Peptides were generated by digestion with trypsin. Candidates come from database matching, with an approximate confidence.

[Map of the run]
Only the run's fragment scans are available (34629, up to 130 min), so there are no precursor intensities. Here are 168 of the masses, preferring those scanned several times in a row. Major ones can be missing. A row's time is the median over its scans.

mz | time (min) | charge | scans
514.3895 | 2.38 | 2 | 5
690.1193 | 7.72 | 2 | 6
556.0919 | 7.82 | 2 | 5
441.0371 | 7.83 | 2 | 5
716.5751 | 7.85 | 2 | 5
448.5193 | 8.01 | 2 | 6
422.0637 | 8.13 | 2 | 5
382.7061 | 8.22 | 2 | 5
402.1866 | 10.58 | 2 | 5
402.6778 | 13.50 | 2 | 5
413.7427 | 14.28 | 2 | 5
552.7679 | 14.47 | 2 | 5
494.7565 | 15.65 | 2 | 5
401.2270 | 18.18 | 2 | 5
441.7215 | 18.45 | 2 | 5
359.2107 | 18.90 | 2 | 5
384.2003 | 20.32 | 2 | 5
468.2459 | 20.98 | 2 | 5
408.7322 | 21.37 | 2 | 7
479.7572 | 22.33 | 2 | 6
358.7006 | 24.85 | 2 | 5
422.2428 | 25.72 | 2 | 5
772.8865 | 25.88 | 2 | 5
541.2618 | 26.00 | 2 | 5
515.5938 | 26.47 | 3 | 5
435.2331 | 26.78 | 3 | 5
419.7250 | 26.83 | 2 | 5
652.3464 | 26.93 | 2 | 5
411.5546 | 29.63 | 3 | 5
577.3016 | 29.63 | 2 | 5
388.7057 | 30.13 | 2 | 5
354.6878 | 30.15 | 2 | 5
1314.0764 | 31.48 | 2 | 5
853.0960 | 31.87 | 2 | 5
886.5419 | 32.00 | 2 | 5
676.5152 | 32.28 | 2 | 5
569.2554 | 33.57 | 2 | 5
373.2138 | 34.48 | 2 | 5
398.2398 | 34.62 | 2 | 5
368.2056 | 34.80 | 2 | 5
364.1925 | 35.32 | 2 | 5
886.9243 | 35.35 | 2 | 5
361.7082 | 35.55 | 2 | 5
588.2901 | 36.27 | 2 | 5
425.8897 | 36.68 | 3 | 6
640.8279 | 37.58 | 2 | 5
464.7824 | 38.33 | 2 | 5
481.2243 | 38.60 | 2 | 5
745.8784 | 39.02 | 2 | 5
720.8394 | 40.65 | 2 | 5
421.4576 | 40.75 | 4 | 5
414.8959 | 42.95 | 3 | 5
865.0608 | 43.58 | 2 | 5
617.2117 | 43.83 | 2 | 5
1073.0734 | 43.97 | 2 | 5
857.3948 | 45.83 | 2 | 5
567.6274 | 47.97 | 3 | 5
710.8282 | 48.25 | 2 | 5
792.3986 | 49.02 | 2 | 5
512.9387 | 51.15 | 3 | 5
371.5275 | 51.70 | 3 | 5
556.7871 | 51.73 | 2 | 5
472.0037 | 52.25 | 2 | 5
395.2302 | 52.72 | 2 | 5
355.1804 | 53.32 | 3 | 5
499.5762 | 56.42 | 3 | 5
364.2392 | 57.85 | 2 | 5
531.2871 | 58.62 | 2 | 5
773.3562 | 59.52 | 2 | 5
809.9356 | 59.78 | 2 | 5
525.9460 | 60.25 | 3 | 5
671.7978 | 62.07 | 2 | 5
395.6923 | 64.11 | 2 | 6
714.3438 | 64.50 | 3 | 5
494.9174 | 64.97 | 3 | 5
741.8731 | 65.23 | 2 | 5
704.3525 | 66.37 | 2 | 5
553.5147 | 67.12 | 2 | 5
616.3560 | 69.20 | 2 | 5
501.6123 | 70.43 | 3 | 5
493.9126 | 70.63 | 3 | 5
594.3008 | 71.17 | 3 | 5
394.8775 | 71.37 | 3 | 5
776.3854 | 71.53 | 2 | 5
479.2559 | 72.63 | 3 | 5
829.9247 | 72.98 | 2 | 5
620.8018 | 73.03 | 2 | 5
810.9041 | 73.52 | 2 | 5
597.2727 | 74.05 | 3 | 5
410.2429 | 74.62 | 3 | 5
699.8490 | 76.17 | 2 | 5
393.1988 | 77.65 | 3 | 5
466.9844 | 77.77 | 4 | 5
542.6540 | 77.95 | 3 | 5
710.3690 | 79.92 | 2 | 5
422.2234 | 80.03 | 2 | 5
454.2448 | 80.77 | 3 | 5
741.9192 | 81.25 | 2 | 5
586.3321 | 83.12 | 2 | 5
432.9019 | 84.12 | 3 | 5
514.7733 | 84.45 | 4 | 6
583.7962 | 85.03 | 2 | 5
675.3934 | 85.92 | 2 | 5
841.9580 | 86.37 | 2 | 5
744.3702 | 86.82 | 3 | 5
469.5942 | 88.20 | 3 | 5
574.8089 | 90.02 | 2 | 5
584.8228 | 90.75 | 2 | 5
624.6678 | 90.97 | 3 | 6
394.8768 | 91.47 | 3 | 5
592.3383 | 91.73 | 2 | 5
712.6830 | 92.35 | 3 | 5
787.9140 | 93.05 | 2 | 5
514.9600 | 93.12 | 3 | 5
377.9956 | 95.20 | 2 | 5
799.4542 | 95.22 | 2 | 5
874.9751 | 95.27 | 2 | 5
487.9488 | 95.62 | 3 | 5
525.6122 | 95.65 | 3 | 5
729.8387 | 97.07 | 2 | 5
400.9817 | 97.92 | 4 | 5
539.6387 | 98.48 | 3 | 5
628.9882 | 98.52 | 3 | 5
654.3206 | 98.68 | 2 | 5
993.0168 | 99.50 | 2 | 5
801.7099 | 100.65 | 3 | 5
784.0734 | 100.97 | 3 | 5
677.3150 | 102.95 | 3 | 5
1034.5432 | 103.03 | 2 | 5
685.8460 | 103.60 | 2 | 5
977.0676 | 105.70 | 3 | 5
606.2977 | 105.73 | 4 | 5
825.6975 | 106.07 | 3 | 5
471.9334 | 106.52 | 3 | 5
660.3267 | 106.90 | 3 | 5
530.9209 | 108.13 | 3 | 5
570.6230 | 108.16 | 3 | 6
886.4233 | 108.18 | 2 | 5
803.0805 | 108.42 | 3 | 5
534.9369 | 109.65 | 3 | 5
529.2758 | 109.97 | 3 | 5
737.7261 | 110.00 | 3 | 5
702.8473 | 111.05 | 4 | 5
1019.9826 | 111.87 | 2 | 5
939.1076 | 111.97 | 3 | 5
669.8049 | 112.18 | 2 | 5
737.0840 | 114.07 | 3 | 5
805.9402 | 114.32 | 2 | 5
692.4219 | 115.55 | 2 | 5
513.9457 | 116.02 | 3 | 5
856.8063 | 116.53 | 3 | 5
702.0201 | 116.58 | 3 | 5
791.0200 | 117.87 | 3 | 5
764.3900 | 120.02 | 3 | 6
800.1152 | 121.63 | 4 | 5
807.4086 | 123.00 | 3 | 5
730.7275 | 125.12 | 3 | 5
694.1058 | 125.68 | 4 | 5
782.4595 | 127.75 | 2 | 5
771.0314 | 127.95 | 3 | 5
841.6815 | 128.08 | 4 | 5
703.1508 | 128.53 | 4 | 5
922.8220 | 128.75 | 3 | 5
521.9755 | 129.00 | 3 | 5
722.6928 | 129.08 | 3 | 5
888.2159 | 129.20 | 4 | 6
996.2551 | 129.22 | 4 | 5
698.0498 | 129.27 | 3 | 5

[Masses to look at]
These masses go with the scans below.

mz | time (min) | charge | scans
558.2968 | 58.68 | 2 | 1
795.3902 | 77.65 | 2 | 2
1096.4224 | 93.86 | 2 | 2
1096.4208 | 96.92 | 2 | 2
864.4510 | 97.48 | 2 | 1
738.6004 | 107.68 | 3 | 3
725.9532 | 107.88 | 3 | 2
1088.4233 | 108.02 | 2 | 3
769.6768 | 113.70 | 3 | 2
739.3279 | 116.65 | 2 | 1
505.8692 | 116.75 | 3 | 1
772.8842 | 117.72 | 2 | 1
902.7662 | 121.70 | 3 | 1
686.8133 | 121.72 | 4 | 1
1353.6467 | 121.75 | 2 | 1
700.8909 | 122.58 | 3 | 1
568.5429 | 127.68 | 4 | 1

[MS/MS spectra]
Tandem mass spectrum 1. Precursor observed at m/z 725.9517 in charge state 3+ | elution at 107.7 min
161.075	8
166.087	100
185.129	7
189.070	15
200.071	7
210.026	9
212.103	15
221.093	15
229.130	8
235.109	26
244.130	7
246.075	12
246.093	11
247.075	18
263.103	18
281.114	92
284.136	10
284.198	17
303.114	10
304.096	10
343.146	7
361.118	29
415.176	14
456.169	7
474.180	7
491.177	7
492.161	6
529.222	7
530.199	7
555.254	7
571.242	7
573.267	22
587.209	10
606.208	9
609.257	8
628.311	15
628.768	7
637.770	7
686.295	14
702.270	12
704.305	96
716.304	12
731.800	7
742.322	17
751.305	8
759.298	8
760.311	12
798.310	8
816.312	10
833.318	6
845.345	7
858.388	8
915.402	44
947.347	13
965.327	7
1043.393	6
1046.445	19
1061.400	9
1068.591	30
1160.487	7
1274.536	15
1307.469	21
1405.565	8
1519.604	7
Interpretation: KDSAGGGMPGGMGGGGMGGMGGMDF
Confidence in the match: almost certain
Assigned peaks:
161.075 int GM-CO
166.087 y1
189.070 int GM
212.103 int PGG
244.130 b2
246.093 int GGM
247.075 int MD
263.103 y2-H2O
281.114 y2
303.114 int GGGM
304.096 int GMD
343.146 int GGMP
361.118 int GGMD
555.254 b7-H2O
573.267 b7
609.257 b15++
628.768 b16-H2O++
637.770 b16++
686.295 b8-H2O
704.305 b8
731.800 b18++
751.305 b19-H2O++
760.311 b19++
845.345 b21-H2O++
858.388 b10
915.402 b11
1046.445 b12
1160.487 b14
1274.536 b16
1405.565 b17
1519.604 b19

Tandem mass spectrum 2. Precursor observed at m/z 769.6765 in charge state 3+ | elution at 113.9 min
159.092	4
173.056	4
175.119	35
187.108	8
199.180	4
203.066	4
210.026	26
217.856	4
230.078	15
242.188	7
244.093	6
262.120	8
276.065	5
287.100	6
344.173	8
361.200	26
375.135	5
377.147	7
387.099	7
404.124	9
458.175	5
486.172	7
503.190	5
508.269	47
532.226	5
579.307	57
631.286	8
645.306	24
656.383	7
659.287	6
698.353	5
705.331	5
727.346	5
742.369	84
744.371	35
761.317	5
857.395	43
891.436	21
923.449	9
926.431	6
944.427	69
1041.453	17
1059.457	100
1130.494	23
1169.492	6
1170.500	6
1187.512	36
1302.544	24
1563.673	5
Interpretation: IKQC[Carbamidomethyl]DVFNDGADSDYAFWR
Confidence in the match: almost certain
Assigned peaks:
159.092 immonium W
173.056 int DG
175.119 y1
203.066 int DS
230.078 int ND
242.188 b2
244.093 int DGA
262.120 int FN
276.065 int C[Carbamidomethyl]D
287.100 int NDG
344.173 y2-NH3
361.200 y2
375.135 int C[Carbamidomethyl]DV
377.147 int FND
404.124 int QC[Carbamidomethyl]D
503.190 int QC[Carbamidomethyl]DV
508.269 y3
579.307 y4
645.306 b5
727.346 b6-NH3
742.369 y5
744.371 b6
857.395 y6
891.436 b7
944.427 y7
1041.453 y8-H2O
1059.457 y8
1130.494 y9
1169.492 y10-H2O
1170.500 y10-NH3
1187.512 y10
1302.544 y11
1563.673 y13

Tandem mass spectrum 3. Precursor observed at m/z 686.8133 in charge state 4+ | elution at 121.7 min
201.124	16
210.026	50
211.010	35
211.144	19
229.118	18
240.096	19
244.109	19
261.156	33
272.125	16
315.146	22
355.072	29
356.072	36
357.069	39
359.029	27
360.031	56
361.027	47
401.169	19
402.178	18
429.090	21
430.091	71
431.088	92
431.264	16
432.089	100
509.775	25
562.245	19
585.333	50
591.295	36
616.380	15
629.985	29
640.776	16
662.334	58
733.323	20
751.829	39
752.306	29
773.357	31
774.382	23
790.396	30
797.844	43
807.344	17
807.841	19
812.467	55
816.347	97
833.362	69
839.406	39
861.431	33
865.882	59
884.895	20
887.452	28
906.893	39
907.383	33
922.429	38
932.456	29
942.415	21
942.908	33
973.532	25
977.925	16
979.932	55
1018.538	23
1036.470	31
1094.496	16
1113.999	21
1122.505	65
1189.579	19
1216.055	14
Interpretation: AGWSVGDLDLVEANEAFAAQAC[Carbamidomethyl]AVNK + a calcium ion in place of two protons (+37.947 Da) (site open)
Confidence in the match: highly likely
Assigned peaks:
261.156 y2
272.125 int VGD
315.146 b3
401.169 int GDLD
402.178 b4
431.264 y4
591.295 y5
662.334 y6
751.829 y14++
773.357 y7-NH3
790.396 y7
807.344 y15-H2O++
807.841 y15-NH3++
816.347 y15++
861.431 y8
865.882 y16++
922.429 y17++
932.456 y9
979.932 y18++
1036.470 y19++
1113.999 y21-NH3++
1122.505 y21++

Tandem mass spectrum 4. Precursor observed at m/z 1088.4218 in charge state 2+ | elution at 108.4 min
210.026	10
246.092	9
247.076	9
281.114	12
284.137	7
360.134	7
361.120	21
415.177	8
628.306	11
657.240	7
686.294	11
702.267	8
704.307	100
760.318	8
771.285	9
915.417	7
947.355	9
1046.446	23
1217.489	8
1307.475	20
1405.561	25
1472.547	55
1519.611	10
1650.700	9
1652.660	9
The same neutral mass as scan 1, at another charge. Shared peaks include scan 1's b8, b11, b12, b17, b19, b19++ and y2.
Interpretation: KDSAGGGMPGGMGGGGMGGMGGMDF
Confidence in the match: highly likely
Assigned peaks:
246.092 int GGM
247.076 int MD
281.114 y2
361.120 int GGMD
657.240 y6
686.294 b8-H2O
704.307 b8
760.318 b19++
771.285 y8
915.417 b11
1046.446 b12
1217.489 b15
1405.561 b17
1472.547 y17
1519.611 b19

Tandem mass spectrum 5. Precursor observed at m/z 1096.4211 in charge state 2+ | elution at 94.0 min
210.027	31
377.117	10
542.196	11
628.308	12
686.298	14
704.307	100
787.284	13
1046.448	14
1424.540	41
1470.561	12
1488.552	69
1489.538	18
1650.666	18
Relative to scan 4, this peptide measures about 16.00 Da heavier. Recurring here: scan 4's b8 and b12. Moved by the same mass: that scan's y8 to 787.284, y17 to 1488.552.
Interpretation: KDSAGGGMPGGMGGGGMGGMGGM[Oxidation]DF
Confidence in the match: about even
Assigned peaks:
377.117 int GGM[Oxidation]D
542.196 y5
686.298 b8-H2O
704.307 b8
787.284 y8
1046.448 b12
1488.552 y17
1650.666 b20

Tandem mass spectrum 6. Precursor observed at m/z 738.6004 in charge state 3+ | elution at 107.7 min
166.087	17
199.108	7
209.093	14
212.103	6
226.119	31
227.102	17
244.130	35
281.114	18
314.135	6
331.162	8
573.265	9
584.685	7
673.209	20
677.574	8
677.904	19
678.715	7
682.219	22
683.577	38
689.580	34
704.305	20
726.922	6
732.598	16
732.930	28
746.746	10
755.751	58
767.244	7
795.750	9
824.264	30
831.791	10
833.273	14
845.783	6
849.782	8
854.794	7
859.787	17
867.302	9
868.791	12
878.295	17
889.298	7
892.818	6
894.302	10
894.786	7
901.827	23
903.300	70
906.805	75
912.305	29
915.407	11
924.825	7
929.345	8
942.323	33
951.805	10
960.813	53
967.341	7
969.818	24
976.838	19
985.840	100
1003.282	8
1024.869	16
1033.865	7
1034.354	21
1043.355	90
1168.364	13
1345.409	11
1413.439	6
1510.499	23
Interpretation: unidentified

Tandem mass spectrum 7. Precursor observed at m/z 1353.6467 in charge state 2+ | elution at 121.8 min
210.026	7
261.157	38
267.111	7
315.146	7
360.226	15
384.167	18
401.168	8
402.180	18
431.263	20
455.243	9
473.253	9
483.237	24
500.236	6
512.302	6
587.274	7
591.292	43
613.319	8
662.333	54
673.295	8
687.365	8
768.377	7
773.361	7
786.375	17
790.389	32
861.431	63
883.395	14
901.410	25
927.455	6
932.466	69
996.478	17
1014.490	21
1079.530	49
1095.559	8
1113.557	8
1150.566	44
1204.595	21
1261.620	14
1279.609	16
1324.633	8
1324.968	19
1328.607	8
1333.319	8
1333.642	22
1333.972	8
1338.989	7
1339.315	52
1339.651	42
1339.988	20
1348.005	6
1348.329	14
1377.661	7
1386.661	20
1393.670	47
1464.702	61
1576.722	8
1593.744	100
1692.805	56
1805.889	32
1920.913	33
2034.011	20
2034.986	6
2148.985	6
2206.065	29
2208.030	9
Compared with scan 3, the neutral mass is about 37.95 Da lighter. Shared peaks include scan 3's b4, y2, y4, y5, y6, y7, y8 and y9.
Interpretation: AGWSVGDLDLVEANEAFAAQAC[Carbamidomethyl]AVNK
Confidence in the match: almost certain
Assigned peaks:
261.157 y2
315.146 b3
360.226 y3
384.167 b4-H2O
401.168 int GDLD
402.180 b4
431.263 y4
483.237 b5-H2O
591.292 y5
662.333 y6
673.295 b7
768.377 b8-H2O
773.361 y7-NH3
786.375 b8
790.389 y7
861.431 y8
883.395 b9-H2O
901.410 b9
932.466 y9
996.478 b10-H2O
1014.490 b10
1079.530 y10
1095.559 b11-H2O
1113.557 b11
1150.566 y11
1261.620 y12-H2O
1279.609 y12
1393.670 y13
1464.702 y14
1576.722 y15-NH3
1593.744 y15
1692.805 y16
1805.889 y17
1920.913 y18
2034.011 y19
2206.065 y21

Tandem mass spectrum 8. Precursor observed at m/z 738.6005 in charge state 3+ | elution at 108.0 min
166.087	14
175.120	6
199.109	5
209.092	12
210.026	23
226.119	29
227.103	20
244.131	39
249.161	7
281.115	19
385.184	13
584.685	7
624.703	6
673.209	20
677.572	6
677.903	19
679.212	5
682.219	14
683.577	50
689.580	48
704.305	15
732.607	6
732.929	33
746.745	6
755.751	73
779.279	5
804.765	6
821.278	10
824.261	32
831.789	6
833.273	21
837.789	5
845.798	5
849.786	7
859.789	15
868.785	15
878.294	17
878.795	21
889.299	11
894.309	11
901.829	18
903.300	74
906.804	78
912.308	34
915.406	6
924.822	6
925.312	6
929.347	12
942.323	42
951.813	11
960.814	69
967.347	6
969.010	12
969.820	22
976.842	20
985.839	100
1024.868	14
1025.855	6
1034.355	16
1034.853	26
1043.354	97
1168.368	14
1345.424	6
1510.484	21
Interpretation: no peptide assigned

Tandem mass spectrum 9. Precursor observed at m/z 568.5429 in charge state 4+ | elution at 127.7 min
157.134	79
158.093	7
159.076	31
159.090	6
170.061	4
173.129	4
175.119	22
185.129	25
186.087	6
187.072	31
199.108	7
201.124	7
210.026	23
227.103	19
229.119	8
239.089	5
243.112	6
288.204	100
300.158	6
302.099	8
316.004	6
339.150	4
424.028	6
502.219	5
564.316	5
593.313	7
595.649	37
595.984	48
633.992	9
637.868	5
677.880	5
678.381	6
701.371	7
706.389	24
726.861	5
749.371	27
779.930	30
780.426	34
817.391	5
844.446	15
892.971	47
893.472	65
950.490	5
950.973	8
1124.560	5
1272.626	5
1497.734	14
Interpretation: ALDADPEFGHYRPWVLDLR selected as M+1
Confidence in the match: almost certain
Assigned peaks:
157.134 a2
158.093 y1-NH3
159.076 int DA-CO
159.090 immonium W
175.119 y1
185.129 b2
187.072 int DA
199.108 int PE-CO
201.124 int LD-CO
227.103 int PE
229.119 int LD
288.204 y2
300.158 b3
302.099 int DAD
595.649 y14+++
595.984 y14+++ M+1
633.992 y15+++
677.880 y10++
678.381 y10++ M+1
706.389 y11++
779.930 y12++
780.426 y12++ M+1
844.446 y13++
892.971 y14++
893.472 y14++ M+1
950.490 y15++

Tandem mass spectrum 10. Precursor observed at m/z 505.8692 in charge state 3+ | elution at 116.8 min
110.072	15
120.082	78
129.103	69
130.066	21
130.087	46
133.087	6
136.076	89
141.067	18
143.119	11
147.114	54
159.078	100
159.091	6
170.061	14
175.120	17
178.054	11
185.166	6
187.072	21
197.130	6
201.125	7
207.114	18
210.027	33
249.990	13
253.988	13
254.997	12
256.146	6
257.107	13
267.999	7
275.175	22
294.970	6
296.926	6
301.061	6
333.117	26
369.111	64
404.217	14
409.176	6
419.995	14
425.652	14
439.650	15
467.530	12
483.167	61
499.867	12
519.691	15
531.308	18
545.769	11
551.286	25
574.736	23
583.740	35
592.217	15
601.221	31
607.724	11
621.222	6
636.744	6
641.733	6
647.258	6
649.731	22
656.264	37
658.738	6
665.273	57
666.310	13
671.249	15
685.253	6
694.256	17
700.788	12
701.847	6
Interpretation: DAYSFDLDFEGAK plus a calcium ion in place of two protons (+37.947 Da), site not determined
Confidence in the match: highly likely
Assigned peaks:
120.082 immonium F
129.103 y1-H2O
130.087 y1-NH3
136.076 immonium Y
147.114 y1
159.078 a2
187.072 b2
201.125 y2-NH3
275.175 y3
404.217 y4
467.530 y12+++
499.867 precursor-H2O+++
551.286 y5
574.736 y10-H2O++
583.740 y10++
656.264 y11-H2O++
665.273 y11++
666.310 y6
700.788 y12++

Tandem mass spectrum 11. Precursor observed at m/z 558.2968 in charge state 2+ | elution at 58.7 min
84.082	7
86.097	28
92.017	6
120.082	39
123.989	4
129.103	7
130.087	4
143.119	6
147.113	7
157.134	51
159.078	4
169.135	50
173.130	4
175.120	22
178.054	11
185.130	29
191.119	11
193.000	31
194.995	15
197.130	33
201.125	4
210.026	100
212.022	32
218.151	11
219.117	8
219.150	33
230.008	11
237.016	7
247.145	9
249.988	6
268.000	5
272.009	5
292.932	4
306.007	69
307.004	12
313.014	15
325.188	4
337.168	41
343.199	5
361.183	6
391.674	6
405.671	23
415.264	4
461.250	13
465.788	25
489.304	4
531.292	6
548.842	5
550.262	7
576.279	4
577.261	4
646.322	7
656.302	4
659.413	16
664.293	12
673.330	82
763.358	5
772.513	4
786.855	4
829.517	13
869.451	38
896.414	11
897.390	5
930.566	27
Interpretation: FVPVPDANTR
Confidence in the match: more likely than not
Assigned peaks:
120.082 immonium F
175.120 y1
219.150 a2
247.145 b2
337.168 y6++
461.250 y4
576.279 y5
656.302 y6-NH3
673.330 y6
869.451 y8

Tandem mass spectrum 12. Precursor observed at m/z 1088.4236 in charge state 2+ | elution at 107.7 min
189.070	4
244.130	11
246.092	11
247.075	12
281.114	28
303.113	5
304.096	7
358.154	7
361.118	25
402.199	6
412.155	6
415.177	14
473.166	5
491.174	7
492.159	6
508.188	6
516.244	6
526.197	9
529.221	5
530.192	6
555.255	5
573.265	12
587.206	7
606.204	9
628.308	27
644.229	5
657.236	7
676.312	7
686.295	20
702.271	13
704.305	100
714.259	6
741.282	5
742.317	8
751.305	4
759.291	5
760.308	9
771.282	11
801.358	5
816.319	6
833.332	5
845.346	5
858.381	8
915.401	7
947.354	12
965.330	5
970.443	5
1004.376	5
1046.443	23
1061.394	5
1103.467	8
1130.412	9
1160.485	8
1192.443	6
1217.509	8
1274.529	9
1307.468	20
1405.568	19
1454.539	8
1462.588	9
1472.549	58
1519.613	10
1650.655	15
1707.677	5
Same neutral mass as scan 1, at another charge and at about the same time. Shared peaks include scan 1's b11, b12, b14, b16, b17, b19, b19++ and y2.
Interpretation: KDSAGGGMPGGMGGGGMGGMGGMDF
Confidence in the match: almost certain
Assigned peaks:
189.070 int GM
244.130 b2
246.092 int GGM
247.075 int MD
281.114 y2
303.113 int GGGM
304.096 int GMD
361.118 int GGMD
402.199 b4
412.155 y3
508.188 y5-H2O
516.244 b6
526.197 y5
555.255 b7-H2O
573.265 b7
657.236 y6
676.312 a8
686.295 b8-H2O
704.305 b8
714.259 y7
751.305 b19-H2O++
760.308 b19++
771.282 y8
801.358 b9
858.381 b10
915.401 b11
1046.443 b12
1103.467 b13
1130.412 y13
1160.485 b14
1217.509 b15
1274.529 b16
1405.568 b17
1454.539 y17-H2O
1462.588 b18
1472.549 y17
1519.613 b19
1650.655 b20
1707.677 b21

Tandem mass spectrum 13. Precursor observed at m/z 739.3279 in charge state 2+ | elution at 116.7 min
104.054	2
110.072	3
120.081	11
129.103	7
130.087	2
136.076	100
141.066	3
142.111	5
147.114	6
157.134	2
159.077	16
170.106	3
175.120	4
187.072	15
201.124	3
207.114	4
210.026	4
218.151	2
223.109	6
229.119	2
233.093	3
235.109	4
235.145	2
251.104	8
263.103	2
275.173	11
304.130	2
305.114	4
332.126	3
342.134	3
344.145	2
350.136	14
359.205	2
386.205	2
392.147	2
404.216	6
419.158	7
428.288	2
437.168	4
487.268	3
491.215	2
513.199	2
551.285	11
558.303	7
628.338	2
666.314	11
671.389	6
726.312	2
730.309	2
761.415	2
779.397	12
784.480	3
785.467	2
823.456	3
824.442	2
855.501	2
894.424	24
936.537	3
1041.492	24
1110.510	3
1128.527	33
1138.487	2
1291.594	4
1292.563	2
Relative to scan 10, this peptide measures about 37.94 Da lighter. Shared peaks include that scan's b2, y1, y3, y4, y5 and y6.
Interpretation: DAYSFDLDFEGAK
Confidence in the match: almost certain
Assigned peaks:
120.081 immonium F
129.103 y1-H2O
130.087 y1-NH3
136.076 immonium Y
147.114 y1
159.077 a2
187.072 b2
201.124 y2-NH3
207.114 int AY-CO
218.151 y2
223.109 int YS-CO
229.119 int DL
233.093 int YS-H2O
235.109 int AY
251.104 int YS
263.103 int FD
275.173 y3
332.126 b3-H2O
344.145 int DLD
350.136 b3
386.205 y4-H2O
392.147 int DFE
404.216 y4
419.158 b4-H2O
437.168 b4
491.215 int FDLD
513.199 int YSFD
551.285 y5
666.314 y6
779.397 y7
894.424 y8
1041.492 y9
1110.510 y10-H2O
1128.527 y10
1291.594 y11

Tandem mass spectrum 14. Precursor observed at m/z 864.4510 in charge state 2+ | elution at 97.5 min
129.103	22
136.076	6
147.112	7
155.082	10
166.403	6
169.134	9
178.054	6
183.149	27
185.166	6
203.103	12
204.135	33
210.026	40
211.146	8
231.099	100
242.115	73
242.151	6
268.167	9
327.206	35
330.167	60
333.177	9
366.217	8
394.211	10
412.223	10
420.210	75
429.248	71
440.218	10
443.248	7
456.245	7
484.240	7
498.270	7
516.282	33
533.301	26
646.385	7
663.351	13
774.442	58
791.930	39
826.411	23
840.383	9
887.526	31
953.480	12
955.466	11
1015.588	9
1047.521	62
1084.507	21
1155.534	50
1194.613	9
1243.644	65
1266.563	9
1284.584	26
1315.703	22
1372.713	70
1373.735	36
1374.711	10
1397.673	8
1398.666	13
Interpretation: SGPLGGDQQIGALISEGK selected as M+1
Confidence in the match: almost certain
Assigned peaks:
129.103 y1-H2O
147.112 y1
204.135 y2
242.115 b3
242.151 int IGA
268.167 int GPL
330.167 int ISE
333.177 y3
394.211 b5-H2O
412.223 b5
420.210 y4
440.218 int PLGGD
533.301 y5
646.385 y6
774.442 y8
791.930 y16++
840.383 b9
887.526 y9
953.480 b10
1015.588 y10
1194.613 b13
1315.703 y13
1372.713 y14

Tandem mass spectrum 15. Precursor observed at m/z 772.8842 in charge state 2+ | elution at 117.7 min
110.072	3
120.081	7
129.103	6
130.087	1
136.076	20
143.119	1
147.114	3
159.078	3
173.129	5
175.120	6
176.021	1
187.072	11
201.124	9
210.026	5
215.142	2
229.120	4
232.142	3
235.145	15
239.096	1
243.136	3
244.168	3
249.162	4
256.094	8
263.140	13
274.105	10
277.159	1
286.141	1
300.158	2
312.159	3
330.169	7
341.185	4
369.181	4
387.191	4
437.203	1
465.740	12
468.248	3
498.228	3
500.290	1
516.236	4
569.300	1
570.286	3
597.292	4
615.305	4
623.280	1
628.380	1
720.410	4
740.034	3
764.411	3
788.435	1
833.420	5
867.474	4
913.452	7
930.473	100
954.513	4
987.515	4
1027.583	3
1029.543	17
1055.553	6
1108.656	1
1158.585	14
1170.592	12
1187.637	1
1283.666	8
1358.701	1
Interpretation: GESLEVPPLWMMR
Confidence in the match: almost certain
Assigned peaks:
159.078 a2
173.129 int SL-CO
175.120 y1
187.072 b2
201.124 int SL
215.142 int LE-CO
229.120 int EV
243.136 int LE
256.094 b3-H2O
274.105 b3
312.159 int ESL-H2O
330.169 int ESL
369.181 b4-H2O
387.191 b4
437.203 y3
465.740 y7++
516.236 b5
597.292 b6-H2O
615.305 b6
623.280 y4
833.420 y6
913.452 y7-NH3
930.473 y7
1029.543 y8
1158.585 y9
1358.701 y11
Probable second peptide in the scan: VYLDTSFFNQLAK (2+), giving y1 147.114, b2 263.140, y6 720.410, y7 867.474, y8 954.513, y9 1055.553, y10 1170.592, y11 1283.666

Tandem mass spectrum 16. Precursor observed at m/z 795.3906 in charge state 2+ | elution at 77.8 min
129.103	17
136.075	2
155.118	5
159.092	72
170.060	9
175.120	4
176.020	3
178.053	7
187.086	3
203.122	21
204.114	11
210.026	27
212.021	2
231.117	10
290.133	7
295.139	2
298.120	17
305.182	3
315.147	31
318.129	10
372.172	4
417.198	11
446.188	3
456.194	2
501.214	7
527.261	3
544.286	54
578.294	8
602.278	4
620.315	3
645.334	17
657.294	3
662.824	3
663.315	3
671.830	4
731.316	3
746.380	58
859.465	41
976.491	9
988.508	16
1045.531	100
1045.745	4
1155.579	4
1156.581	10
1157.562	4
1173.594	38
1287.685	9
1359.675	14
Interpretation: VMWQGEITTPSQGR
Confidence in the match: almost certain
Assigned peaks:
159.092 immonium W
175.120 y1
203.122 a2
231.117 b2
290.133 int MW-CO
315.147 int WQ
318.129 int MW
417.198 b3
446.188 int MWQ
501.214 int WQGE
527.261 y5-NH3
544.286 y5
578.294 y11-H2O++
602.278 b5
645.334 y6
671.830 y12-NH3++
731.316 b6
746.380 y7
859.465 y8
988.508 y9
1045.531 y10
1155.579 y11-H2O
1173.594 y11
1359.675 y12

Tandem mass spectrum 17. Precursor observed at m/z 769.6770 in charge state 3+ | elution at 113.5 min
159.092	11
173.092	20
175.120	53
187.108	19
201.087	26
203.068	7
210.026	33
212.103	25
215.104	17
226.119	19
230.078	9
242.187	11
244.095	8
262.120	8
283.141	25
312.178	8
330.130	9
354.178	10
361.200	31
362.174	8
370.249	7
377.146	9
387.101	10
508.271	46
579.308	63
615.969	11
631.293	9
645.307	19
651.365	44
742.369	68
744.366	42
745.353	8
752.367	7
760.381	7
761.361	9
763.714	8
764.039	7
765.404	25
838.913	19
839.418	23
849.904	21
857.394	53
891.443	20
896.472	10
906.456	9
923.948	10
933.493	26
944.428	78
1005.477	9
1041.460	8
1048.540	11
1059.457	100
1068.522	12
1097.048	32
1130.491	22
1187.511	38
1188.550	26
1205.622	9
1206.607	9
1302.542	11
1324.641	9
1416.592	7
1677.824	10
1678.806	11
Same precursor as scan 2 and at about the same time. Shared peaks include that scan's y4, y5, y6, y7, y8, y9, y10 and y11.
Interpretation: IKQC[Carbamidomethyl]DVFNDGADSDYAFWR
Confidence in the match: almost certain
Assigned peaks:
159.092 immonium W
175.120 y1
187.108 int DV-CO
203.068 int DS
215.104 int DV
230.078 int ND
242.187 b2
244.095 int DGA
262.120 int FN
361.200 y2
362.174 int DVF
370.249 b3
377.146 int FND
508.271 y3
579.308 y4
645.307 b5
742.369 y5
744.366 b6
857.394 y6
891.443 b7
944.428 y7
1005.477 b8
1041.460 y8-H2O
1059.457 y8
1130.491 y9
1187.511 y10
1302.542 y11
1416.592 y12

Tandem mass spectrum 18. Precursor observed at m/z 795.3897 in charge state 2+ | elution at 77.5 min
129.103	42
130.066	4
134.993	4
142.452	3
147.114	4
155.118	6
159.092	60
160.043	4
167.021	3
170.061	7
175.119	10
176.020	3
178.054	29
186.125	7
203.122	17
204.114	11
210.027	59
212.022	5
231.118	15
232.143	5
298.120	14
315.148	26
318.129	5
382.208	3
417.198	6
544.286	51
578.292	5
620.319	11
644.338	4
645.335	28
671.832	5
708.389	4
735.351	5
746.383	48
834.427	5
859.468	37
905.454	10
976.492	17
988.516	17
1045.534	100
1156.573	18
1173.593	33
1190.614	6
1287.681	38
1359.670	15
Same precursor as scan 16 and at about the same time. Shared peaks include scan 16's y5, y6, y7, y8, y9, y10, y11 and y12.
Interpretation: VMWQGEITTPSQGR
Confidence in the match: almost certain
Assigned peaks:
159.092 immonium W
175.119 y1
203.122 a2
231.118 b2
232.143 y2
315.148 int WQ
318.129 int MW
417.198 b3
544.286 y5
578.292 y11-H2O++
645.335 y6
671.832 y12-NH3++
746.383 y7
859.468 y8
988.516 y9
1045.534 y10
1156.573 y11-NH3
1173.593 y11
1359.670 y12

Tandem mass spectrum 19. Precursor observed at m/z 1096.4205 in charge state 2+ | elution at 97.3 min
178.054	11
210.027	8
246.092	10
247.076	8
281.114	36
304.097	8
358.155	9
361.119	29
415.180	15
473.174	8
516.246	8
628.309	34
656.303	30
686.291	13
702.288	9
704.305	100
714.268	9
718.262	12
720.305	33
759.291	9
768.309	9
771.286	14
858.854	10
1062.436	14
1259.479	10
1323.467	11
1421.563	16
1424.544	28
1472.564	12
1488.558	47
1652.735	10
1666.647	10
Against scan 1, this peptide measures about 15.99 Da heavier. Recurring here: that scan's b8 and y2. Moved by the same mass, divided by the ion's charge: scan 1's b12 to 1062.436, b17 to 1421.563, b19++ to 768.309.
Interpretation: KDSAGGGMPGGM[Oxidation]GGGGMGGMGGMDF
Confidence in the match: more likely than not
Also possible: KDSAGGGM[Oxidation]PGGMGGGGMGGMGGMDF (less likely); KDSAGGGMP[Oxidation]GGMGGGGMGGMGGMDF (less likely)
Assigned peaks, taking the likeliest candidate:
246.092 int GGM
247.076 int MD
281.114 y2
304.097 int GMD
361.119 int GGMD
516.246 b6
686.291 b8-H2O
702.288 b17-H2O++
704.305 b8
714.268 y7
759.291 b19-H2O++
768.309 b19++
771.286 y8
1062.436 b12
1421.563 b17
1424.544 y17-CH4SO
1488.558 y17
1666.647 b20

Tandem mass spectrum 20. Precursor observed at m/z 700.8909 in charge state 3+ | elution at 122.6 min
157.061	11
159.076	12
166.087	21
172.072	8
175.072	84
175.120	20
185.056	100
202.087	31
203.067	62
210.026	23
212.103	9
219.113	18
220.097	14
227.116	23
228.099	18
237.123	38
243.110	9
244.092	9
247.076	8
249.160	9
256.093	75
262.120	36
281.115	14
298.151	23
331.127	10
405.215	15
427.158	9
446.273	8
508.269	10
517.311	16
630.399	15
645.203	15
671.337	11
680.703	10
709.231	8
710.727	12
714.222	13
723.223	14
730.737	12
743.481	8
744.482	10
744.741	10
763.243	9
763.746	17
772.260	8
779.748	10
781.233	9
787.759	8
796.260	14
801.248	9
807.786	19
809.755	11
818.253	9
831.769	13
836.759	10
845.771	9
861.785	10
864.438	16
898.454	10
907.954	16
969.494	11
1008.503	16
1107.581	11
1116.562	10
Interpretation: no reliable match

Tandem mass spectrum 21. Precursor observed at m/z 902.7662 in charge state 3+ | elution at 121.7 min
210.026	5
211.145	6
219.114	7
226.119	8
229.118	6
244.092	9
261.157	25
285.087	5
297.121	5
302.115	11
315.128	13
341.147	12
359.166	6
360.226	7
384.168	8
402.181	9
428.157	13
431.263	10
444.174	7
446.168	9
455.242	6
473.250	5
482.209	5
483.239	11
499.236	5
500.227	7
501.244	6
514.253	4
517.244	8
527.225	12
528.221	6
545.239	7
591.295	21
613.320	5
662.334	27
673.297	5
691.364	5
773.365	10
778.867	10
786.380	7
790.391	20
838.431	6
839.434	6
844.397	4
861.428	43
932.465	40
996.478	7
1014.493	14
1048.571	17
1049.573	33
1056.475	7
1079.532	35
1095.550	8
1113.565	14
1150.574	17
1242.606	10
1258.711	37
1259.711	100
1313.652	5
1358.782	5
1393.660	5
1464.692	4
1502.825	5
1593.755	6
The same neutral mass as scan 7, in a different charge state and at about the same time. The peaks in common include scan 7's y6, y7, y8, y9, y10, y11, y13 and y14.
Interpretation: AGWSVGDLDLVEANEAFAAQAC[Carbamidomethyl]AVNK
Confidence in the match: almost certain
Assigned peaks:
219.114 int AF
229.118 int DL
244.092 int NE
261.157 y2
360.226 y3
384.168 b4-H2O
402.181 b4
431.263 y4
444.174 int EANE
473.250 a5
483.239 b5-H2O
501.244 b5
591.295 y5
662.334 y6
673.297 b7
773.365 y7-NH3
786.380 b8
790.391 y7
844.397 y8-NH3
861.428 y8
932.465 y9
996.478 b10-H2O
1014.493 b10
1079.532 y10
1095.550 b11-H2O
1113.565 b11
1150.574 y11
1242.606 b12
1313.652 b13
1393.660 y13
1464.692 y14
Probable second peptide in the scan: WDGSVPLPIFSTVAEGK (2+), giving b2 302.115, b4 446.168, b5 545.239, y7 691.364, y8 838.431, y10 1048.571, y12 1258.711

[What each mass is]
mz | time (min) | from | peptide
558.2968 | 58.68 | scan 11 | FVPVPDANTR (uncertain)
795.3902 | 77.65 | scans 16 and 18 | VMWQGEITTPSQGR
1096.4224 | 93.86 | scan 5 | KDSAGGGMPGGMGGGGMGGMGGM[Oxidation]DF (uncertain)
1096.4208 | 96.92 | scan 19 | KDSAGGGMPGGM[Oxidation]GGGGMGGMGGMDF (site uncertain)
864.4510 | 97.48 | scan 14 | SGPLGGDQQIGALISEGK selected as M+1
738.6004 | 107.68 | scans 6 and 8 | unknown
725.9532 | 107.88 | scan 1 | KDSAGGGMPGGMGGGGMGGMGGMDF
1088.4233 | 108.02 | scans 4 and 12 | KDSAGGGMPGGMGGGGMGGMGGMDF
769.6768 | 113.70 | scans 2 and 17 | IKQC[Carbamidomethyl]DVFNDGADSDYAFWR
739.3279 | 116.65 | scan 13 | DAYSFDLDFEGAK
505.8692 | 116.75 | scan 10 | DAYSFDLDFEGAK and a calcium ion in place of two protons (+37.947 Da), position not fixed by the fragments
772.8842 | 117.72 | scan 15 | GESLEVPPLWMMR
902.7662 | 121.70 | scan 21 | AGWSVGDLDLVEANEAFAAQAC[Carbamidomethyl]AVNK
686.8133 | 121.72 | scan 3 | AGWSVGDLDLVEANEAFAAQAC[Carbamidomethyl]AVNK + a calcium ion in place of two protons (+37.947 Da) (site open)
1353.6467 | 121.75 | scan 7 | AGWSVGDLDLVEANEAFAAQAC[Carbamidomethyl]AVNK
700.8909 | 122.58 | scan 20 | unknown
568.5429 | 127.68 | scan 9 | ALDADPEFGHYRPWVLDLR selected as M+1